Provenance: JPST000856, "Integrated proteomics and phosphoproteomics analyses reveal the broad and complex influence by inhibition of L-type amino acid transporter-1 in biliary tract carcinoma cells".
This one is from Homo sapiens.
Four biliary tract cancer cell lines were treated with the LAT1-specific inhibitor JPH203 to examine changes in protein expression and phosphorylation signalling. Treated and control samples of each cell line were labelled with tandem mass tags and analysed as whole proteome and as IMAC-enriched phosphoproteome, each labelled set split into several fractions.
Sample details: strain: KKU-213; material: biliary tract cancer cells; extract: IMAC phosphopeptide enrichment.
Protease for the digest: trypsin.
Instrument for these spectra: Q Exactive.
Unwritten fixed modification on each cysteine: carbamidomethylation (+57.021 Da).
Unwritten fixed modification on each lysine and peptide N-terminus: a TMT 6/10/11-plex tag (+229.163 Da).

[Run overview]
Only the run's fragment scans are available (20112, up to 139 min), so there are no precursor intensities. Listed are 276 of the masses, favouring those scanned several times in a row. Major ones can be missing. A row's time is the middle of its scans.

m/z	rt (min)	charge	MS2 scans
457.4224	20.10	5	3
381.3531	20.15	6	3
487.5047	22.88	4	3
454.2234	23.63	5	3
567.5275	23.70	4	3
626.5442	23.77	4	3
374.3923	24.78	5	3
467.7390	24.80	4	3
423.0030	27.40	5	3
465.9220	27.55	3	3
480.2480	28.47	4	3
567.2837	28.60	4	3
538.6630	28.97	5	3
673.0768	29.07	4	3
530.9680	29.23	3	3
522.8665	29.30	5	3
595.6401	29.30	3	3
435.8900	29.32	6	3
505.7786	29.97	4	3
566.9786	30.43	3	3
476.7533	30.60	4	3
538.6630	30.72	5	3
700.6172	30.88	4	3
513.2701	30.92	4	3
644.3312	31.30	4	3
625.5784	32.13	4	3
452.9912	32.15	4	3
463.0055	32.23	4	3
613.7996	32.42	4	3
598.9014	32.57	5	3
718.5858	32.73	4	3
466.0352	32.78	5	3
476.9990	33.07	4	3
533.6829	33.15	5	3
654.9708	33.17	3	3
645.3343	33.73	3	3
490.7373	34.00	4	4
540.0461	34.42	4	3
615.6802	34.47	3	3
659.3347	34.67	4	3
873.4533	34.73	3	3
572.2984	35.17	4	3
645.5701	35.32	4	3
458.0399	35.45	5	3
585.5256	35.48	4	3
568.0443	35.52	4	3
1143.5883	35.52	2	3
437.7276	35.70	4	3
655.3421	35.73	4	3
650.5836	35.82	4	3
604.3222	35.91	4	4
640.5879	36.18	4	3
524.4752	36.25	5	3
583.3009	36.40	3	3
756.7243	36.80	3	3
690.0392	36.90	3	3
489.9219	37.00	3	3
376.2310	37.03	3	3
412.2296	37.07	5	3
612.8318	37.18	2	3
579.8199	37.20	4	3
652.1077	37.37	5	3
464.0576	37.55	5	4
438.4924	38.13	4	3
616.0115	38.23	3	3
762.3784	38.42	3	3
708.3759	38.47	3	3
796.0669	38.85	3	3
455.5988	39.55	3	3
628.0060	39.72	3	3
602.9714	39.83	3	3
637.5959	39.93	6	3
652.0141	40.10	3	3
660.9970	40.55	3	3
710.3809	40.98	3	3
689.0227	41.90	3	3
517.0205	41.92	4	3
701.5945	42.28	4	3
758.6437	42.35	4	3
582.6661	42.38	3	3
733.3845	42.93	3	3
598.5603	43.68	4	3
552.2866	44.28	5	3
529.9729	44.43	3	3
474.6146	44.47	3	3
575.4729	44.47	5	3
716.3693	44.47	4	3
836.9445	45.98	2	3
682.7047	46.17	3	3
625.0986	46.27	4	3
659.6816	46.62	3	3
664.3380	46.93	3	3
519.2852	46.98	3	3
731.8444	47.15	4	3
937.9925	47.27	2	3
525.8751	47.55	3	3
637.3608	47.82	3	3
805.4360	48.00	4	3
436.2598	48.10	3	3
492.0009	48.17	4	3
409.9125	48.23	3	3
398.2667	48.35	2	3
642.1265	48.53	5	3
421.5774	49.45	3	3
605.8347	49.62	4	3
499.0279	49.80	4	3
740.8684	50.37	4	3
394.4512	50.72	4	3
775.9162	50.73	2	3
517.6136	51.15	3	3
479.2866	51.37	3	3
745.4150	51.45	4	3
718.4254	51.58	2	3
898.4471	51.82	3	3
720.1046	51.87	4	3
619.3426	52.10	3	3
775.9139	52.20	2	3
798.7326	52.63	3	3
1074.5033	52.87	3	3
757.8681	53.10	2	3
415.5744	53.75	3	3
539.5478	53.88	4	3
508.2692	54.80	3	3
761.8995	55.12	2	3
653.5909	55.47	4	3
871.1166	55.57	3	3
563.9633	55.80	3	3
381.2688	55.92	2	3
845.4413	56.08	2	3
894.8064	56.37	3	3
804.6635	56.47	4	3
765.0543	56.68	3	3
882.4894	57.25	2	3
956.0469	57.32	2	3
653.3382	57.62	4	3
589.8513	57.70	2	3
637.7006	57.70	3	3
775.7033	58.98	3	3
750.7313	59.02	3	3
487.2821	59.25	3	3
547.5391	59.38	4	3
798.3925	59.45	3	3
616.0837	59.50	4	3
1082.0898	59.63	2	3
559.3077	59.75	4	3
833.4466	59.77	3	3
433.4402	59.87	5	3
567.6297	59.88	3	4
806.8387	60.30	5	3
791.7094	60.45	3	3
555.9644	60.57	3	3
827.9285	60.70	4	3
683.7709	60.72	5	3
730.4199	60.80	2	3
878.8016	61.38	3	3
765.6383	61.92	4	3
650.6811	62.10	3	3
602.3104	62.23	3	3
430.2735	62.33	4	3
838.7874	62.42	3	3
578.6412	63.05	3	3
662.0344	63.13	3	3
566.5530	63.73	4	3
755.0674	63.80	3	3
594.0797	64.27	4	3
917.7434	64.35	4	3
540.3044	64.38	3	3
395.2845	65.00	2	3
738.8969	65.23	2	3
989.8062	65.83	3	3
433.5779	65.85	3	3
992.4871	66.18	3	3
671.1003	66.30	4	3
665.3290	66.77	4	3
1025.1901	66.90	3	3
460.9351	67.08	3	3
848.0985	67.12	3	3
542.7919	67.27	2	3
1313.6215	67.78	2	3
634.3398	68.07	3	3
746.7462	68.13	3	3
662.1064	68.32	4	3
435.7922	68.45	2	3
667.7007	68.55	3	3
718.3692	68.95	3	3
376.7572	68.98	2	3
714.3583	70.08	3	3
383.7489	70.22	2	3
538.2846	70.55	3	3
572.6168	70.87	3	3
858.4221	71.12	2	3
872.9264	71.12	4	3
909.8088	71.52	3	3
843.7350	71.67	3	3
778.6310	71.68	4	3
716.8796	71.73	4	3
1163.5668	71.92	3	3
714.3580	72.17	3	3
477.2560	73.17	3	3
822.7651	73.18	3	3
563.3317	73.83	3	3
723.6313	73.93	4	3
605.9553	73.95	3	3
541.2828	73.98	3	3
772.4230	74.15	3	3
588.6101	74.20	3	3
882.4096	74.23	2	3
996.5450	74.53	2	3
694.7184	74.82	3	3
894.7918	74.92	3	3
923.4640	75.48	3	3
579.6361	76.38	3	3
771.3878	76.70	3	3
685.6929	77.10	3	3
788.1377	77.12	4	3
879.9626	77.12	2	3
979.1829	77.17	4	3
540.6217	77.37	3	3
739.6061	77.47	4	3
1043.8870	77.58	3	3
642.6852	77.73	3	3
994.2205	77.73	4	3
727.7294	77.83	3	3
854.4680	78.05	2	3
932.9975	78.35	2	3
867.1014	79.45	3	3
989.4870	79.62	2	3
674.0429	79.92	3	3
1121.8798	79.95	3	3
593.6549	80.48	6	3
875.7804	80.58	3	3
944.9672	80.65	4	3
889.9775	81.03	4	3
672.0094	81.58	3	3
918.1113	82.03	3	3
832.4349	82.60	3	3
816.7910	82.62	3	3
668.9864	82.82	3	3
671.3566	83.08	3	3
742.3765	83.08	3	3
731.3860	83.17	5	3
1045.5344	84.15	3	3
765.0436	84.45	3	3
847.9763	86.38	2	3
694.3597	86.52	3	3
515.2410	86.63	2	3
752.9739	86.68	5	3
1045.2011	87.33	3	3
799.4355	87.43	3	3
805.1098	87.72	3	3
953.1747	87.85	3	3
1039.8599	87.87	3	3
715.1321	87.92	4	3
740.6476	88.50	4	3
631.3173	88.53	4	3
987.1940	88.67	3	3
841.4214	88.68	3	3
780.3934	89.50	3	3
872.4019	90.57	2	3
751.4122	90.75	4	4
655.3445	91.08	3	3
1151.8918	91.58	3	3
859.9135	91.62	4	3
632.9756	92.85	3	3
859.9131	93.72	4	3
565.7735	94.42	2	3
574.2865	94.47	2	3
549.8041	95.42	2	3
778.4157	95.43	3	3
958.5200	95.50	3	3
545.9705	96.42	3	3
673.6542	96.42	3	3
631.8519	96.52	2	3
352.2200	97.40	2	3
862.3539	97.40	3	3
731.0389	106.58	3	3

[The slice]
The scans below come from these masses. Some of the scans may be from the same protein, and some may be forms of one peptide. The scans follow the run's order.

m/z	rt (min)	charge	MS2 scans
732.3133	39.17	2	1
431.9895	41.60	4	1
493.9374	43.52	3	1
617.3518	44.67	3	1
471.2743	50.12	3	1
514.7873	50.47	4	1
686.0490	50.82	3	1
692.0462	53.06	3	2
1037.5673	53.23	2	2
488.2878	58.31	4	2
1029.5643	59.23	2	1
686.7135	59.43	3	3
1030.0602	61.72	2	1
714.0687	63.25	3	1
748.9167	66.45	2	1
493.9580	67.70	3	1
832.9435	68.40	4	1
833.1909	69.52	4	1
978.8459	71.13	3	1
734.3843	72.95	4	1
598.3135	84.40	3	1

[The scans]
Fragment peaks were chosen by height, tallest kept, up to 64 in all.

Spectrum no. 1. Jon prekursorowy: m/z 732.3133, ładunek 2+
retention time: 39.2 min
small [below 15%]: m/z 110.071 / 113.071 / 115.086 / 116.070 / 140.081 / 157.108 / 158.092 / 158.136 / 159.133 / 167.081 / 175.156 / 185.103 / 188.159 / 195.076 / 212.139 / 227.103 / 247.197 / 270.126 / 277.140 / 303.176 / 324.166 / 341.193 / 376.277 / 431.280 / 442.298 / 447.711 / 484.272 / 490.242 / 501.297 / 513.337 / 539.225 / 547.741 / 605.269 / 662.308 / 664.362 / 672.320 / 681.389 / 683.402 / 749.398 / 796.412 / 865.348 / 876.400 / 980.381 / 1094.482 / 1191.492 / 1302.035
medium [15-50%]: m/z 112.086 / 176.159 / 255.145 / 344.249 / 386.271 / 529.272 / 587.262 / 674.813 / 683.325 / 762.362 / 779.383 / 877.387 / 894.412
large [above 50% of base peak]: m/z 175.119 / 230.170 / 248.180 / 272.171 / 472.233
Peak assignments: 230.170: whole tag; 272.171: y2; 175.119: y1; 472.233: y4-H3PO4; 894.412: b5; 683.325: prec-H3PO4++; 779.383: b4; 877.387: b5-NH3; 255.145: y2-NH3; 386.271: b1; 587.262: y5-H3PO4; 112.086: imm R-NH3; 762.362: b4-NH3; 484.272: b2-NH3; 158.092: y1-NH3; 1094.482: b7-H3PO4; 341.193: y3-H3PO4; 447.711: b5++; 501.297: b2; 865.348: y7-H3PO4; 980.381: y8-H3PO4; 876.400: b5-H2O; 547.741: b7-H3PO4++; 664.362: b3; 157.108: y1-H2O
Call: RDYDDMS(ph)PR (99%)

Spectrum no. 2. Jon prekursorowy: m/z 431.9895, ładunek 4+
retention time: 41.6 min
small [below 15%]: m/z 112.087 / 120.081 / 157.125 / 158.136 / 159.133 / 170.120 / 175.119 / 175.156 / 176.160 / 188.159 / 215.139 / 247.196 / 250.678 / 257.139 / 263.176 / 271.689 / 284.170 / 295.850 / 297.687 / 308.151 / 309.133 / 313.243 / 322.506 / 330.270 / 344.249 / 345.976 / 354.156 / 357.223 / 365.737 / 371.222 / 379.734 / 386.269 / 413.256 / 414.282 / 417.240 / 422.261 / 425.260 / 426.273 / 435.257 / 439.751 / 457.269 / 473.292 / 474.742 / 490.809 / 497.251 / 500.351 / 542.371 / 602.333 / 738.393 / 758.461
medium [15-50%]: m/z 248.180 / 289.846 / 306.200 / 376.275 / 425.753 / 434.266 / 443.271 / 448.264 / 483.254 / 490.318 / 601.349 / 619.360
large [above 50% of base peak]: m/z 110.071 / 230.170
Peak assignments: 230.170: whole tag; 110.071: imm H; 490.318: y2; 376.275: y1; 619.360: y3; 448.264: b5-H3PO4++; 601.349: y3-H2O; 306.200: b3-H3PO4++; 473.292: y2-NH3; 379.734: b4-H3PO4++; 497.251: b5++; 271.689: b2++; 602.333: y3-NH3; 120.081: imm F; 435.257: y5++; 758.461: b4-H3PO4; 542.371: b2; 386.269: b1; 112.087: imm R-NH3; 263.176: b2-NH3++
Call: RRS(ph)FHIENK (99%)

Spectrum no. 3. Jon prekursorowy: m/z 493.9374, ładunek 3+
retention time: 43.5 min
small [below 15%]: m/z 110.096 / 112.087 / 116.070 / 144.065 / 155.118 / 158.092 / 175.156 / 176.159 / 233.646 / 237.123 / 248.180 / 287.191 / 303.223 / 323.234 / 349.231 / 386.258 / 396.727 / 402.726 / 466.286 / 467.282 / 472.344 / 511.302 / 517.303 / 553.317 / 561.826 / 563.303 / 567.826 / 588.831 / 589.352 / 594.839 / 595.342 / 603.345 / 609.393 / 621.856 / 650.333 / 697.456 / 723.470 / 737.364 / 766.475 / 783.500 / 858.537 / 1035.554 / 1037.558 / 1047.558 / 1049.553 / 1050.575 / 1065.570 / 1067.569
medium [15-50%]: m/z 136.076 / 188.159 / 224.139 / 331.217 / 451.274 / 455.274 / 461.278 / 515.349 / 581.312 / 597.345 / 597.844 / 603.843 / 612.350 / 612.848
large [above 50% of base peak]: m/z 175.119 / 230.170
Peak assignments: 230.170: whole tag; 175.119: y1; 136.076: imm Y; 331.217: b1; 581.312: b3; 515.349: y2-NH3; 461.278: prec-H3PO4+++; 303.223: a1; 158.092: y1-NH3; 466.286: a2; 112.087: imm R-NH3; 553.317: a3; 323.234: y3++; 737.364: b5-H3PO4; 650.333: b4-H3PO4; 563.303: b3-H2O
Call: TYSS(ph)SLKR (50%) or TYSSS(ph)LKR (35%) or TYS(ph)SSLKR (5%)
Too few site-determining ions to place the modification firmly.

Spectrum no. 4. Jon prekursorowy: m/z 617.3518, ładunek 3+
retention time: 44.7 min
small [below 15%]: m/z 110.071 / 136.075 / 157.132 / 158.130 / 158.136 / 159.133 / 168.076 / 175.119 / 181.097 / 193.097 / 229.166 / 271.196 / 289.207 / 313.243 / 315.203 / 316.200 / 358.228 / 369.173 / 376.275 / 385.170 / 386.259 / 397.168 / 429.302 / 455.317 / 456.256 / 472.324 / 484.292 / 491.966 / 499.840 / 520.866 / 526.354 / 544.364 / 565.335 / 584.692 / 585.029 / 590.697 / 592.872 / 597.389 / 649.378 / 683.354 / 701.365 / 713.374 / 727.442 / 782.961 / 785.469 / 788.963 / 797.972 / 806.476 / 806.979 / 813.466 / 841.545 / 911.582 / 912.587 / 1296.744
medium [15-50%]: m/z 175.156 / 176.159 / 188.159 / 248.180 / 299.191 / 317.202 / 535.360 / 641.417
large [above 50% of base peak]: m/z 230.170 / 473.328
Peak assignments: 230.170: whole tag; 473.328: y2; 641.417: y4; 535.360: y6++; 397.168: b1; 376.275: y1; 727.442: y10++; 813.466: int. PTADAK; 544.364: y3; 683.354: b5-H3PO4; 585.029: prec-H3PO4+++ 13C; 592.872: y7++; 369.173: a1; 597.389: int. AKPA; 385.170: int. PTAD; 584.692: prec-H3PO4+++; 455.317: y2-H2O; 526.354: y3-H2O; 499.840: y5++
Call: S(ph)PTADAKPAPK (98%)

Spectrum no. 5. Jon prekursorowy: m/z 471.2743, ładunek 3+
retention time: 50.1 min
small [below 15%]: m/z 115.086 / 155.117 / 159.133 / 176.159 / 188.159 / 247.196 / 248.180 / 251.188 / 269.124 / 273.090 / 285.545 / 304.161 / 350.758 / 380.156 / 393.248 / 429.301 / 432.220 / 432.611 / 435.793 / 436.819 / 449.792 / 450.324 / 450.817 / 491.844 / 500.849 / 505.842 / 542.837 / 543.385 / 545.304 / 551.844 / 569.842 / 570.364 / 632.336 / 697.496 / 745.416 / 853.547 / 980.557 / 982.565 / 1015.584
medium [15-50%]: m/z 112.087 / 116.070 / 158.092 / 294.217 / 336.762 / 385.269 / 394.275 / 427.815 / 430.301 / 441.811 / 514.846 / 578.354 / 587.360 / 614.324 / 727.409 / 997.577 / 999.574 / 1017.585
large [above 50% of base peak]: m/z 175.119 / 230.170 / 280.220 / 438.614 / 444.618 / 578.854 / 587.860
Peak assignments: 175.119: y1; 230.170: whole tag; 438.614: prec-H3PO4+++; 158.092: y1-NH3; 294.217: b1++; 385.269: b3-H3PO4++; 727.409: y6-H3PO4; 441.811: b4-H3PO4++; 614.324: y5-H3PO4; 112.087: imm R-NH3; 350.758: b2++; 545.304: y4; 505.842: b5-H3PO4++; 432.220: y3; 304.161: y2; 570.364: b6-H3PO4++
Call: KLS(ph)LQER (95%)

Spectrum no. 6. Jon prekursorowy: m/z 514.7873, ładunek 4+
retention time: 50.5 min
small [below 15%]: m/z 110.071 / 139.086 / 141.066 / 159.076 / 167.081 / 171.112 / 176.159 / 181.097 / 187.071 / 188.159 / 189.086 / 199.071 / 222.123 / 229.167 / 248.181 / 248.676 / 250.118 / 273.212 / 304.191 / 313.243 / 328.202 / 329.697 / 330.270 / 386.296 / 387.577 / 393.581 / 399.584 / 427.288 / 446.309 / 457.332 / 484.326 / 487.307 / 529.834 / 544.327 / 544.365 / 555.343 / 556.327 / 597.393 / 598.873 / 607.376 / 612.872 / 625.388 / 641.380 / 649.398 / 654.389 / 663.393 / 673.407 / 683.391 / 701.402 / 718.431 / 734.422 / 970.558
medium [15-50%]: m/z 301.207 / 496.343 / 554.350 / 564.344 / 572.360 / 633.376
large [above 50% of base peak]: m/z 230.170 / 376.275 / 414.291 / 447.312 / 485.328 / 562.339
Peak assignments: 230.170: whole tag; 447.312: y2; 414.291: b2; 376.275: y1; 485.328: b3; 562.339: y3; 301.207: b1; 572.360: b4; 554.350: b4-H2O; 633.376: y4; 564.344: b7-H3PO4++; 701.402: b5; 529.834: b6++; 487.307: int. EK; 159.076: int. AS; 386.296: a2; 273.212: a1; 141.066: int. AS-H2O; 457.332: a3; 187.071: int. AD; 663.393: b9-H3PO4++; 734.422: y5; 544.327: y3-H2O; 673.407: a5; 683.391: b5-H2O; 544.365: a4; 612.872: b8-H3PO4++
Call: ALASEKS(ph)PTADAK (99%)

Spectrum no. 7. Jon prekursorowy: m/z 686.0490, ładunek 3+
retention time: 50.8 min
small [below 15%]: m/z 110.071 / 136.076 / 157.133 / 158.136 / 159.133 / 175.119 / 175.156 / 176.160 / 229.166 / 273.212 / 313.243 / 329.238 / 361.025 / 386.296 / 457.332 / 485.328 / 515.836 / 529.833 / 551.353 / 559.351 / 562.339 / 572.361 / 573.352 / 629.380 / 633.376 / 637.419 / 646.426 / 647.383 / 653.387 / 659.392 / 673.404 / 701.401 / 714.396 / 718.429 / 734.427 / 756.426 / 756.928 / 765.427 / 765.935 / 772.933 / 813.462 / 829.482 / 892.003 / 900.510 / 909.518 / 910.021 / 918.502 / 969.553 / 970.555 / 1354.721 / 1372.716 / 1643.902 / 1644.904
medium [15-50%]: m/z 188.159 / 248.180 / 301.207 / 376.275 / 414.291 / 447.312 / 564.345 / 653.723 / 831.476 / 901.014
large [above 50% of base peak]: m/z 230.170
The same neutral mass as scan 6, at another charge and at about the same time. Recurring here: scan 6's b4, b5, b6++, y1, y2, y3, y4 and y5.
Peak assignments: 230.170: whole tag; 447.312: y2; 301.207: b1; 414.291: b2; 564.345: b7-H3PO4++; 831.476: y6; 376.275: y1; 653.723: prec-H3PO4+++ 13C; 273.212: a1; 485.328: b3; 701.401: b5; 653.387: prec-H3PO4+++; 572.361: b4; 633.376: y4; 562.339: y3; 386.296: a2; 756.928: b11-H3PO4++ 13C; 529.833: b6++; 756.426: b11-H3PO4++; 673.404: a5; 734.427: y5; 772.933: y11-H3PO4++; 629.380: y8-H3PO4++; 813.462: y6-H2O; 457.332: a3; 829.482: y12-H3PO4++
Call: ALASEKS(ph)PTADAK (99%)

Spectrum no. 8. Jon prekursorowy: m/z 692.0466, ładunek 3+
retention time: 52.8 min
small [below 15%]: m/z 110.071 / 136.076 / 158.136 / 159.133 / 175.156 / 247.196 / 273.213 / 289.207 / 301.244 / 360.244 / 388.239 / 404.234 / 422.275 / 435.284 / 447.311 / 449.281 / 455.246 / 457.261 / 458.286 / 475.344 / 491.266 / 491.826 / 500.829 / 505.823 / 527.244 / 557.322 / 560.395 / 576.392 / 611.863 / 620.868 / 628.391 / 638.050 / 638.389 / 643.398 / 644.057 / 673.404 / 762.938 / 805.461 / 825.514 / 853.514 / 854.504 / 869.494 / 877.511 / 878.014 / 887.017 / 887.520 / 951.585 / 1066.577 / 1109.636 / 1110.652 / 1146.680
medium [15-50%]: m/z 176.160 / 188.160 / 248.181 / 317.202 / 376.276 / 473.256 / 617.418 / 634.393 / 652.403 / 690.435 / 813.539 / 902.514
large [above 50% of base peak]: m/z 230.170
Peak assignments: 230.170: whole tag; 376.276: y1; 690.435: y4; 902.514: y6; 317.202: b1; 289.207: a1; 576.392: y3; 457.261: b3-H3PO4; 475.344: y2; 805.461: y5; 388.239: b2; 360.244: a2; 527.244: a3; 673.404: y4-NH3
Call: SAS(ph)M(ox)KLPDNTVK (99%)

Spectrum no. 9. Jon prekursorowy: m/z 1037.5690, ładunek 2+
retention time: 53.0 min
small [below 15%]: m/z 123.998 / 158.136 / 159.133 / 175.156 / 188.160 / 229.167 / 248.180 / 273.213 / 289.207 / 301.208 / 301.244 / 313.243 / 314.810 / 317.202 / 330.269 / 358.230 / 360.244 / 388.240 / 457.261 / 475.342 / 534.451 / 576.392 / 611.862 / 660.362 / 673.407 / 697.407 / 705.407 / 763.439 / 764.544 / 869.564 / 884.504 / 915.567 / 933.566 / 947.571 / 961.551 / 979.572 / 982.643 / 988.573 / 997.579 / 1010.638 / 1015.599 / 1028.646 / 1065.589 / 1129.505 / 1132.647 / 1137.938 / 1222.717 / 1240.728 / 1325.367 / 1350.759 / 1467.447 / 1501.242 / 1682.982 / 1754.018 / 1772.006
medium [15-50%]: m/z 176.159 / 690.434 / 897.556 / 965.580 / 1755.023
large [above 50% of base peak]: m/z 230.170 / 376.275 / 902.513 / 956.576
Same neutral mass as scan 8, in a different charge state and at about the same time. Shared peaks include that scan's b1, b2, y1, y2, y3, y4 and y6.
Peak assignments: 230.170: whole tag; 376.275: y1; 902.513: y6; 690.434: y4; 475.342: y2; 1015.599: y7; 457.261: b3-H3PO4; 576.392: y3; 317.202: b1; 988.573: prec-H3PO4++; 388.240: b2; 289.207: a1; 997.579: y7-H2O; 673.407: y4-NH3; 360.244: a2; 961.551: b5-H3PO4; 884.504: y6-H2O
Call: SAS(ph)M(ox)KLPDNTVK (99%)

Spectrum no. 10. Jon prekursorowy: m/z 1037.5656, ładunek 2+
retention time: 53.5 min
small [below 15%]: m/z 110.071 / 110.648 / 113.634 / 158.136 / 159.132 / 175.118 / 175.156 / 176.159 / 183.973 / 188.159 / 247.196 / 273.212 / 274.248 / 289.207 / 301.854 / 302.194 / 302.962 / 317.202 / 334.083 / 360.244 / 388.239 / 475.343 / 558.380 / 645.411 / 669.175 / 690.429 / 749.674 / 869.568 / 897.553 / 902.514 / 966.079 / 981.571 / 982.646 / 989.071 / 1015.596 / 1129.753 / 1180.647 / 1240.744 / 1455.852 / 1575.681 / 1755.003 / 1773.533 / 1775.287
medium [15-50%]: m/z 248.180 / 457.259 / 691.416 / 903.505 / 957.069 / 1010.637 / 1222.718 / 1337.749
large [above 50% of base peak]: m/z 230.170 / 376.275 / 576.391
Same neutral mass as scan 8, at another charge. Shared peaks include scan 8's b1, b2, y1, y2, y3, y4 and y6.
Peak assignments: 230.170: whole tag; 576.391: y3; 376.275: y1; 457.259: b3-H3PO4; 475.343: y2; 289.207: a1; 690.429: y4; 902.514: y6; 317.202: b1; 388.239: b2; 1015.596: y7; 360.244: a2; 558.380: y3-H2O
Call: SAS(ph)M(ox)KLPDNTVK (99%)

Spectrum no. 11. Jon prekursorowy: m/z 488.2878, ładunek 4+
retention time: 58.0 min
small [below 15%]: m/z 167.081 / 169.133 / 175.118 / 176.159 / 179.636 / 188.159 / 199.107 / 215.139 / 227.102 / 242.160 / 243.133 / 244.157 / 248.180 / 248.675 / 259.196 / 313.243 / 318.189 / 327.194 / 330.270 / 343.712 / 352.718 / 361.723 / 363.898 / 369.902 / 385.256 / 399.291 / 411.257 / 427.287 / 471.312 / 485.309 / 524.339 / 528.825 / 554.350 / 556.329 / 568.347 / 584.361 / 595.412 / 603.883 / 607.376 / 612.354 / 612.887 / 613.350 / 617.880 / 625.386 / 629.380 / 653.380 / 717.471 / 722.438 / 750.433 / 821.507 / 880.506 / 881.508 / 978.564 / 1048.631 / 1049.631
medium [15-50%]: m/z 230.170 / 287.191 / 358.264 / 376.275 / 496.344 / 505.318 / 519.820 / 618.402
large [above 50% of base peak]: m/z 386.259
Peak assignments: 386.259: b2; 230.170: whole tag; 505.318: y2; 376.275: y1; 618.402: y3; 358.264: a2; 287.191: b1; 519.820: b6-H3PO4++; 568.347: b7-H3PO4++; 612.354: b4; 617.880: b8-H3PO4++; 584.361: a4; 485.309: b5++; 215.139: int. LE-CO; 259.196: a1; 227.102: int. PE; 199.107: int. PE-CO; 243.133: int. LE; 717.471: y4; 244.157: y2-H2O++
Call: GVPEKS(ph)PVLEK (99%)

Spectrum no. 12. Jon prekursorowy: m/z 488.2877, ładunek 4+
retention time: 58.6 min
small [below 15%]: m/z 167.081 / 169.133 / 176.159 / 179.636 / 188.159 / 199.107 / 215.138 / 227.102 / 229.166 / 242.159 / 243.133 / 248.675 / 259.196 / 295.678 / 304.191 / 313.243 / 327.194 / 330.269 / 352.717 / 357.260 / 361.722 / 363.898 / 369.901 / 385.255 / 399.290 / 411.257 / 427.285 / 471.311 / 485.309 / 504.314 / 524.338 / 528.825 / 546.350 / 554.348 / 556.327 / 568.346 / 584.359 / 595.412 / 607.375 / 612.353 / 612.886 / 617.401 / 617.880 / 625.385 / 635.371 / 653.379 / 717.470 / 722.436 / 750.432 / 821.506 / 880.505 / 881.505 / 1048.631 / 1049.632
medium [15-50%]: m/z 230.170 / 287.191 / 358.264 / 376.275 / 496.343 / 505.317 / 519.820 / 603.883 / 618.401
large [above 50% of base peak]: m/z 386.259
The same precursor as scan 11. The peaks in common include scan 11's b1, b2, b4, b5++, y1, y2, y3 and y4.
Peak assignments: 386.259: b2; 505.317: y2; 230.170: whole tag; 618.401: y3; 376.275: y1; 358.264: a2; 519.820: b6-H3PO4++; 287.191: b1; 568.346: b7-H3PO4++; 612.353: b4; 617.880: b8-H3PO4++; 485.309: b5++; 584.359: a4; 215.138: int. LE-CO; 227.102: int. PE; 199.107: int. PE-CO; 259.196: a1; 717.470: y4; 243.133: int. LE
Call: GVPEKS(ph)PVLEK (99%)

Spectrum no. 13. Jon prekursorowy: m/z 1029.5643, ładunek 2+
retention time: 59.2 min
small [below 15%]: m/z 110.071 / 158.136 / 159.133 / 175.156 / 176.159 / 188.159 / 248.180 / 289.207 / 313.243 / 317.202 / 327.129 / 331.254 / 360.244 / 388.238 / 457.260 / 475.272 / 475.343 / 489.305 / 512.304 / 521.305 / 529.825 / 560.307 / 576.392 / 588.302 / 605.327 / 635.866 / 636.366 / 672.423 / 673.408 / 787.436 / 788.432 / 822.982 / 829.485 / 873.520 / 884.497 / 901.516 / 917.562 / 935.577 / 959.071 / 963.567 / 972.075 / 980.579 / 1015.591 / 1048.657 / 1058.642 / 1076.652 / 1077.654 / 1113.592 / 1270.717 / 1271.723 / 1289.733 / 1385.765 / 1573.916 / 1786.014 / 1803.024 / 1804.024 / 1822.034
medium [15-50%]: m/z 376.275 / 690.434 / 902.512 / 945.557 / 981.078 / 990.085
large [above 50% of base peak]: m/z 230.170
Compared with scan 10, this peptide measures about 16.00 Da lighter. Shared peaks include that scan's b1, b2, y1, y2, y3, y4, y6 and y7.
Peak assignments: 230.170: whole tag; 376.275: y1; 902.512: y6; 690.434: y4; 945.557: b5-H3PO4; 317.202: b1; 457.260: b3-H3PO4; 475.343: y2; 1058.642: b6-H3PO4; 1271.723: b8-H3PO4 13C; 388.238: b2; 1270.717: b8-H3PO4; 360.244: a2; 588.302: b4-H3PO4; 980.579: prec-H3PO4++; 788.432: y5-NH3; 576.392: y3; 1015.591: y7; 636.366: b8-H3PO4++ 13C; 289.207: a1; 635.866: b8-H3PO4++; 884.497: y6-H2O; 672.423: y4-H2O; 529.825: b6-H3PO4++; 673.408: y4-NH3; 327.129: int. PDN; 489.305: int. MK
Call: SAS(ph)MKLPDNTVK (99%)

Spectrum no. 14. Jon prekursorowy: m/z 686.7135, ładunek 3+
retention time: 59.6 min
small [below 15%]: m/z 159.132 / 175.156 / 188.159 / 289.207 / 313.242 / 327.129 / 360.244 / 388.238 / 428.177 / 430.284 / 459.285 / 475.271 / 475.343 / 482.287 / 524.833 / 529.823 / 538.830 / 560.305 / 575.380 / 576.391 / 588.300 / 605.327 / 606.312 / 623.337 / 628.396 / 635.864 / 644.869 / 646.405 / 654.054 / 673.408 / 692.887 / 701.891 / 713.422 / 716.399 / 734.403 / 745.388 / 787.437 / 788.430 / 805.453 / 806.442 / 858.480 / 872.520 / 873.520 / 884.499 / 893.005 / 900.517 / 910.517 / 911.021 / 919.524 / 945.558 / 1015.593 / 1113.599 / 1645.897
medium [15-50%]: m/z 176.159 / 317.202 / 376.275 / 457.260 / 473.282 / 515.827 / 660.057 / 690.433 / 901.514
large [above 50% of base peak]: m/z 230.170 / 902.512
Same neutral mass as scan 13, at another charge and at about the same time. The peaks in common include that scan's b1, b2, y1, y2, y3, y4, y6 and y7.
Peak assignments: 230.170: whole tag; 902.512: y6; 376.275: y1; 690.433: y4; 317.202: b1; 457.260: b3-H3PO4; 473.282: b5-H3PO4++; 635.864: b8-H3PO4++; 475.343: y2; 788.430: y5-NH3; 388.238: b2; 529.823: b6-H3PO4++; 289.207: a1; 576.391: y3; 360.244: a2; 654.054: prec-H3PO4+++; 805.453: y5; 588.300: b4-H3PO4; 1015.593: y7; 884.499: y6-H2O; 945.558: b5-H3PO4; 327.129: int. PDN; 428.177: int. PDNT; 692.887: b9-H3PO4++; 673.408: y4-NH3
Call: SAS(ph)MKLPDNTVK (99%)

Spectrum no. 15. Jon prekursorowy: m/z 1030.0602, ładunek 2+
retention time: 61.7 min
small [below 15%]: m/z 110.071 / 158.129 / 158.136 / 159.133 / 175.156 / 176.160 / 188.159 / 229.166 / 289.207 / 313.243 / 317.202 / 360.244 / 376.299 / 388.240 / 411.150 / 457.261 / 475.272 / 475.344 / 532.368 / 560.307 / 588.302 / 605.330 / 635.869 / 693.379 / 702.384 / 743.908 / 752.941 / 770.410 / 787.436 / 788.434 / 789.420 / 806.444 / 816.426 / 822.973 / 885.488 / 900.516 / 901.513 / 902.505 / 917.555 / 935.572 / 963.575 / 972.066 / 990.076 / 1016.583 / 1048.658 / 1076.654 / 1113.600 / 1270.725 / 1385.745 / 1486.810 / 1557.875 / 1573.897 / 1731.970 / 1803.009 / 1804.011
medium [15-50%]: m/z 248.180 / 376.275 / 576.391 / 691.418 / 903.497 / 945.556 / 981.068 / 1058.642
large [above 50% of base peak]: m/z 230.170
Compared with scan 14, the neutral mass is about 0.99 Da heavier. The peaks in common include scan 14's b1, b2, y1 and y2.
Peak assignments: 230.170: whole tag; 376.275: y1; 981.068: prec-H3PO4++; 945.556: b5-H2O; 1058.642: b6-H2O; 1270.725: b8-H2O; 1385.745: b9-H2O; 317.202: b1; 457.261: b3-H2O; 475.344: y2; 963.575: b5; 588.302: b4-H2O; 388.240: b2; 1076.654: b6; 360.244: a2; 885.488: y6-H3PO4; 788.434: y5-H3PO4; 822.973: y11-H3PO4++; 693.379: b9-H2O++; 289.207: a1; 475.272: b3; 635.869: b8-H2O++; 702.384: b9++; 743.908: b10-H3PO4++; 935.572: a5; 1573.897: y10-H3PO4; 1048.658: a6; 1486.810: b10-H3PO4
Call: SASMKLPDN(deam)T(ph)VK (90%)

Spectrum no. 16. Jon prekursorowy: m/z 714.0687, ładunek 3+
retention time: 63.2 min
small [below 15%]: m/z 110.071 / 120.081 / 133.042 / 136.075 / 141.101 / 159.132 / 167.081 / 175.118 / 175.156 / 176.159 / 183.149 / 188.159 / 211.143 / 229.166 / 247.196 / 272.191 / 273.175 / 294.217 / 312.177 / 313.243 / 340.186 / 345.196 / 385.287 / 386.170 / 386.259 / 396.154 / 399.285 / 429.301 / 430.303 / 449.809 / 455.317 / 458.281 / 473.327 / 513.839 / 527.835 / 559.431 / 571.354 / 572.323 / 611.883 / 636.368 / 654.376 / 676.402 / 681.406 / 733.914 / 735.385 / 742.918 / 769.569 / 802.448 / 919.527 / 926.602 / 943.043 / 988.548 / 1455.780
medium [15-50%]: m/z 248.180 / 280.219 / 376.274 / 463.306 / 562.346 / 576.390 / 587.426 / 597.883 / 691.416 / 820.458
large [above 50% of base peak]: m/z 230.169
Peak assignments: none
Call: no peptide assigned

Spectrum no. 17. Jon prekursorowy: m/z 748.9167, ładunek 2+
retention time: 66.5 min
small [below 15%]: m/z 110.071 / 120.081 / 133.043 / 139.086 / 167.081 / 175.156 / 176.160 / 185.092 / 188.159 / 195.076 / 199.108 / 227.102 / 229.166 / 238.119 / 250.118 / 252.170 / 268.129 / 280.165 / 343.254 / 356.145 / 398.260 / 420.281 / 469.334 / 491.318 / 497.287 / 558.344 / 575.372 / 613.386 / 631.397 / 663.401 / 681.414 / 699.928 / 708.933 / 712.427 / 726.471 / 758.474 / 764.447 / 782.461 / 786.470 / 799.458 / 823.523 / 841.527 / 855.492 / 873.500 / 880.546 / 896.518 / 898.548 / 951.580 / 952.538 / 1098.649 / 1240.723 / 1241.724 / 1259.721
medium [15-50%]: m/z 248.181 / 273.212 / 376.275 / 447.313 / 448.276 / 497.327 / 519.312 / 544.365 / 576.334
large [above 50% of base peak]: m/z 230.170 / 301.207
Peak assignments: 230.170: whole tag; 301.207: b1; 448.276: b2; 376.275: y1; 544.365: y3; 576.334: b4; 519.312: b3; 273.212: a1; 447.313: y2; 699.928: prec-H3PO4++; 855.492: b7-H3PO4; 613.386: y4-H3PO4; 120.081: imm F; 420.281: a2; 880.546: y7-H3PO4; 823.523: y6-H3PO4; 758.474: a6; 491.318: a3; 786.470: b6; 951.580: y8-H3PO4; 726.471: y5-H3PO4; 1098.649: y9-H3PO4; 952.538: b8-H3PO4
Call: AFAGPLS(ph)PAK (99%)

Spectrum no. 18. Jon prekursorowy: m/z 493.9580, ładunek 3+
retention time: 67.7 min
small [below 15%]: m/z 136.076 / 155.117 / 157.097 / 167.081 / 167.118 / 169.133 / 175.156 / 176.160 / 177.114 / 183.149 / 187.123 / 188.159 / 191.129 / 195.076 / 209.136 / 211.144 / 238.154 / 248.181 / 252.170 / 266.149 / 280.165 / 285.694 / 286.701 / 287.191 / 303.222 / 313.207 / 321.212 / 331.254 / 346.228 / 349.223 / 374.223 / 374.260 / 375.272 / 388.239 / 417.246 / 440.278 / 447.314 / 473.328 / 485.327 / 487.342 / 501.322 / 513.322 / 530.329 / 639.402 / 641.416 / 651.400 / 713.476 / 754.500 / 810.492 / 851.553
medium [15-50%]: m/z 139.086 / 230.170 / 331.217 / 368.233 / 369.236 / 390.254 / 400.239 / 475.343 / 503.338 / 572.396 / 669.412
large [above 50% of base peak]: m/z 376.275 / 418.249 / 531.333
Peak assignments: 418.249: b2; 531.333: b3; 376.275: y1; 503.338: a3; 475.343: y2; 230.170: whole tag; 331.217: b1; 390.254: a2; 400.239: b2-H2O; 572.396: y3; 754.500: y5-H3PO4; 513.322: b3-H2O; 286.701: y3++; 641.416: y4-H3PO4; 321.212: y4-H3PO4++; 183.149: int. LP-CO; 303.222: a1; 211.144: int. LP; 810.492: b6-H3PO4; 851.553: y6-H3PO4
Call: TSLPLS(ph)PVK (99%)

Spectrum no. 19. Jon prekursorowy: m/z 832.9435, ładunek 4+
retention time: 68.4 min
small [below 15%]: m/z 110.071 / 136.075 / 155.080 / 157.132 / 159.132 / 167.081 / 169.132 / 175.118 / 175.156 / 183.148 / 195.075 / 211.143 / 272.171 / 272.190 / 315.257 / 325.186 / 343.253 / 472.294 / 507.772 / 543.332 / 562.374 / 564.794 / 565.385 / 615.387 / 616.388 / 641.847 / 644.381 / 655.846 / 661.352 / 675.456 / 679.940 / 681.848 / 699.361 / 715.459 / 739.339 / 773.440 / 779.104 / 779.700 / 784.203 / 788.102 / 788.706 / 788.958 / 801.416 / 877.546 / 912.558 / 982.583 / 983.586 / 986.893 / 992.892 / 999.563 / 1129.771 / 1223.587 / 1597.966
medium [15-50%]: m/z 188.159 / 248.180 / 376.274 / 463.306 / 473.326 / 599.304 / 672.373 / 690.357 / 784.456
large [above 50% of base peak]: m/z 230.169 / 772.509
Peak assignments: 230.169: whole tag; 772.509: y5; 376.274: y1; 463.306: y2; 599.304: b9-H3PO4++; 672.373: b4; 343.253: b1; 562.374: y3; 472.294: b2; 801.416: b5; 877.546: y12++; 315.257: a1; 507.772: b7++; 655.846: b10-H3PO4++; 739.339: b11-H3PO4++; 675.456: y4; 211.143: int. PL; 565.385: y6++; 564.794: b8++; 543.332: b3; 183.148: int. PL-CO; 1129.771: y6; 715.459: y9++; 679.940: y8++; 644.381: a4; 325.186: int. PVQ
Call: LEAEEGRNS(ph)LS(ph)PVQATQKPLVSK (99%)

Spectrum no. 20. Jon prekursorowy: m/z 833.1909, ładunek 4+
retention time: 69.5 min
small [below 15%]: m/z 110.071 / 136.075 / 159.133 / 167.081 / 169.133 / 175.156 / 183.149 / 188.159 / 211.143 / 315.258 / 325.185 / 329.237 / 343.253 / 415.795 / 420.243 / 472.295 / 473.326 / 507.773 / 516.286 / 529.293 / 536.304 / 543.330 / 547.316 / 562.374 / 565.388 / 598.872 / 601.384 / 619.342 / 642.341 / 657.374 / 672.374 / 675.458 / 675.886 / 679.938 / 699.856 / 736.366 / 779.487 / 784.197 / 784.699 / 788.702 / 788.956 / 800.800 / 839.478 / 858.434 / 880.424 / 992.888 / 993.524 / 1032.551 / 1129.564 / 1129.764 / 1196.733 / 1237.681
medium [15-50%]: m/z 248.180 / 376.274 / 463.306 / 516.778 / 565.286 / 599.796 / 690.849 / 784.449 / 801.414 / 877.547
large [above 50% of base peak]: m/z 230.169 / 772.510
Relative to scan 19, this peptide measures about 0.99 Da heavier. Recurring here: that scan's y2, y3, y4, y5, y6, y6++, y8++ and y12++. Shifted by that mass, divided by the ion's charge: scan 19's b8++ to 565.286.
Peak assignments: 230.169: whole tag; 772.510: y5; 565.286: b8++; 376.274: y1; 463.306: y2; 599.796: b9-H3PO4++; 801.414: b5; 877.547: y12++; 562.374: y3; 507.773: b7++; 672.374: b4; 472.295: b2; 343.253: b1; 565.388: y6++; 779.487: y10++; 675.458: y4; 315.258: a1; 858.434: b6; 679.938: y8++; 1129.764: y6; 543.330: b3; 325.185: int. PVQ; 1129.564: b8
Call: LEAEEGRN(deam)S(ph)LS(ph)PVQATQKPLVSK (90%)

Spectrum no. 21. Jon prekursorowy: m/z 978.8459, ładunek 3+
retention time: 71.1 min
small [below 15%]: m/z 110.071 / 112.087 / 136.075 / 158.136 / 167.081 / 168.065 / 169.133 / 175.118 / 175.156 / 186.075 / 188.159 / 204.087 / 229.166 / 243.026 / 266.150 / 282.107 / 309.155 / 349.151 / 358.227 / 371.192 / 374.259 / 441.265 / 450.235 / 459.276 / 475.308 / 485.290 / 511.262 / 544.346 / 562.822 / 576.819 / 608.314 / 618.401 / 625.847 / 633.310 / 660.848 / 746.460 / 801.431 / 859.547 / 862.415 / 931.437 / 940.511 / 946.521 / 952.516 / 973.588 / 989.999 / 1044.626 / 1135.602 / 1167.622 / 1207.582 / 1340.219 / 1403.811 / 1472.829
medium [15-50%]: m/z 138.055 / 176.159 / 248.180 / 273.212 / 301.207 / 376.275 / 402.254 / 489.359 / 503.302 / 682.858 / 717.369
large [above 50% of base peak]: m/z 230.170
Peak assignments: 230.170: whole tag; 376.275: y1; 503.302: b3; 402.254: b2; 301.207: b1; 682.858: b11++; 489.359: y2; 717.369: b12-H3PO4++; 273.212: a1; 618.401: y3; 475.308: a3; 746.460: y4; 485.290: b3-H2O; 576.819: b9++; 1403.811: y10; 374.259: a2; 973.588: y6; 859.547: y5; 1135.602: b9-NH3; 1044.626: y7; 1167.622: y19-H3PO4++; 136.075: imm Y; 309.155: int. PPN; 371.192: int. LQE; 1472.829: y11-H3PO4; 112.087: imm R-NH3; 989.999: y15-NH3++; 349.151: int. YAN
Call: ATTPPNQGRPDS(ph)PVYANLQELK (99%)

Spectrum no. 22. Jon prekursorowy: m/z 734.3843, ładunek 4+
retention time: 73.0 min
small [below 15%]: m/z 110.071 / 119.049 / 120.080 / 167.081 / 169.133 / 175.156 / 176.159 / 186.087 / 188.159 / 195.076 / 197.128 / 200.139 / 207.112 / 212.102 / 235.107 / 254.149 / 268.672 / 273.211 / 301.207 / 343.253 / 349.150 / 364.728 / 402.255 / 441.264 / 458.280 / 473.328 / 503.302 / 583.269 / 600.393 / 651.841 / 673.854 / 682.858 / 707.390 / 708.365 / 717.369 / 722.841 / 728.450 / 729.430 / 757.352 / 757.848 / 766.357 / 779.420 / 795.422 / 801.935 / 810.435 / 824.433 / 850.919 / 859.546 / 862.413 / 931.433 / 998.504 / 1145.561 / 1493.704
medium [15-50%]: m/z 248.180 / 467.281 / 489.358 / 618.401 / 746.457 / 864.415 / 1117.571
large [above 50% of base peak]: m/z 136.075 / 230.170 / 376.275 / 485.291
Same neutral mass as scan 21, in a different charge state, but 2 min later. A modification may sit on another residue here, which would move the fragments between the two sites. Recurring here: scan 21's b1, b2, y1, y2, y3, y4 and y5.
Peak assignments: 485.291: b3-H3PO4; 376.275: y1; 136.075: imm Y; 230.170: whole tag; 489.358: y2; 618.401: y3; 746.457: y4; 864.415: b14++; 729.430: y4-NH3; 600.393: y3-H2O; 207.112: int. YA-CO; 301.207: b1; 757.848: b12-NH3++; 273.211: a1; 722.841: b11++; 757.352: b12-H2O++; 717.369: b12-H3PO4++; 766.357: b12++; 583.269: b3; 235.107: int. YA; 402.255: b2; 859.546: y5; 197.128: int. PV; 673.854: b11-H3PO4++; 364.728: y4-H2O++; 728.450: y4-H2O; 186.087: int. QG; 212.102: int. PN; 169.133: int. PV-CO; 349.150: int. YAN
Call: ATT(ph)PPNQGRPDSPVYANLQELK (80%) or ATTPPNQGRPDS(ph)PVYANLQELK (15%)
Too few site-determining ions to place the modification firmly.

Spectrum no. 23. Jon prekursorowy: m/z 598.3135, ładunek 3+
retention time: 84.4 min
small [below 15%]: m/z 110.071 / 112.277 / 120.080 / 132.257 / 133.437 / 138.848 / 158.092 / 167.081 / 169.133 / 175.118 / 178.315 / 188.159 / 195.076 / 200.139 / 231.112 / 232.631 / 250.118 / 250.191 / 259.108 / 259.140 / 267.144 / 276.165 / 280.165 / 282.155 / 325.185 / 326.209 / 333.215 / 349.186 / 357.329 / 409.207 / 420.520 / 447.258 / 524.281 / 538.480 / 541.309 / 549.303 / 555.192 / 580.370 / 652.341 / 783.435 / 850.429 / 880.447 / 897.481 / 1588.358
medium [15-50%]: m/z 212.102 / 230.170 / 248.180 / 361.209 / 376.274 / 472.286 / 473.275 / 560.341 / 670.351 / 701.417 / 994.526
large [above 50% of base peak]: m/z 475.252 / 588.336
Peak assignments: 475.252: b2; 588.336: b3; 560.341: a3; 230.170: whole tag; 994.526: y9-H3PO4; 472.286: y4; 212.102: int. PN; 670.351: y6-H3PO4; 361.209: b1; 701.417: b4; 447.258: a2; 541.309: y5-H3PO4; 175.118: y1; 783.435: y7-H3PO4; 276.165: y2; 897.481: y8-H3PO4; 333.215: a1; 259.140: y2-NH3; 158.092: y1-NH3; 325.185: int. LPN
Call: MNLLPNIES(ph)PVTR (99%)

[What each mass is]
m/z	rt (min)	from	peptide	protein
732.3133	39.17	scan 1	RDYDDMS(ph)PR	HNRNPK
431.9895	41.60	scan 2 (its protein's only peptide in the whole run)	RRS(ph)FHIENK	KIF16B (rests on one peptide)
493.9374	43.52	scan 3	TYSS(ph)SLKR (site uncertain)	LAD1
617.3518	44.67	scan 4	S(ph)PTADAKPAPK	LAD1
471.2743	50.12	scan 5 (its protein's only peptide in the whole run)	KLS(ph)LQER	CAMKK1 (or a close relative) (rests on one peptide)
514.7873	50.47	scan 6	ALASEKS(ph)PTADAK	LAD1
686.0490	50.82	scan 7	ALASEKS(ph)PTADAK	LAD1
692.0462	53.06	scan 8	SAS(ph)M(ox)KLPDNTVK	LAD1
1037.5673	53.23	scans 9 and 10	SAS(ph)M(ox)KLPDNTVK	LAD1
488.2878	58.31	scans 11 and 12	GVPEKS(ph)PVLEK	LAD1
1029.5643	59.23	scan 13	SAS(ph)MKLPDNTVK	LAD1
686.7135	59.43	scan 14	SAS(ph)MKLPDNTVK	LAD1
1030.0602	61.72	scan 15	SASMKLPDN(deam)T(ph)VK	LAD1
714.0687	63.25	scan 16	unknown	-
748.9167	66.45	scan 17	AFAGPLS(ph)PAK	ANKLE2
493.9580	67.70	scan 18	TSLPLS(ph)PVK	ANKLE2
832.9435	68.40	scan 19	LEAEEGRNS(ph)LS(ph)PVQATQKPLVSK	LAD1
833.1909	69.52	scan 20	LEAEEGRN(deam)S(ph)LS(ph)PVQATQKPLVSK	LAD1
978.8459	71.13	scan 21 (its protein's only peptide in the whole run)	ATTPPNQGRPDS(ph)PVYANLQELK	ARHGAP12 (rests on one peptide)
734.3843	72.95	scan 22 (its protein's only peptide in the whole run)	ATT(ph)PPNQGRPDSPVYANLQELK (site uncertain)	ARHGAP12 (rests on one peptide)
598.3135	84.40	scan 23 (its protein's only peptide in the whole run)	MNLLPNIES(ph)PVTR	PSMC3 (rests on one peptide)

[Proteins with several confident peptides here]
- Scans 3, 4, 6, 7, 8, 9, 10, 11, 12, 13, 14, 15, 19 and 20: 6 peptides of Ladinin-1 (LAD1, O00515). These scans cover residues 113-135, 172-182, 266-282, 361-368 and 392-403 of its 517 residues.
- Scans 17 and 18: 2 peptides of Ankyrin repeat and LEM domain-containing protein 2 (ANKLE2, Q86XL3). These scans cover residues 263-271 and 522-531 of its 938 residues.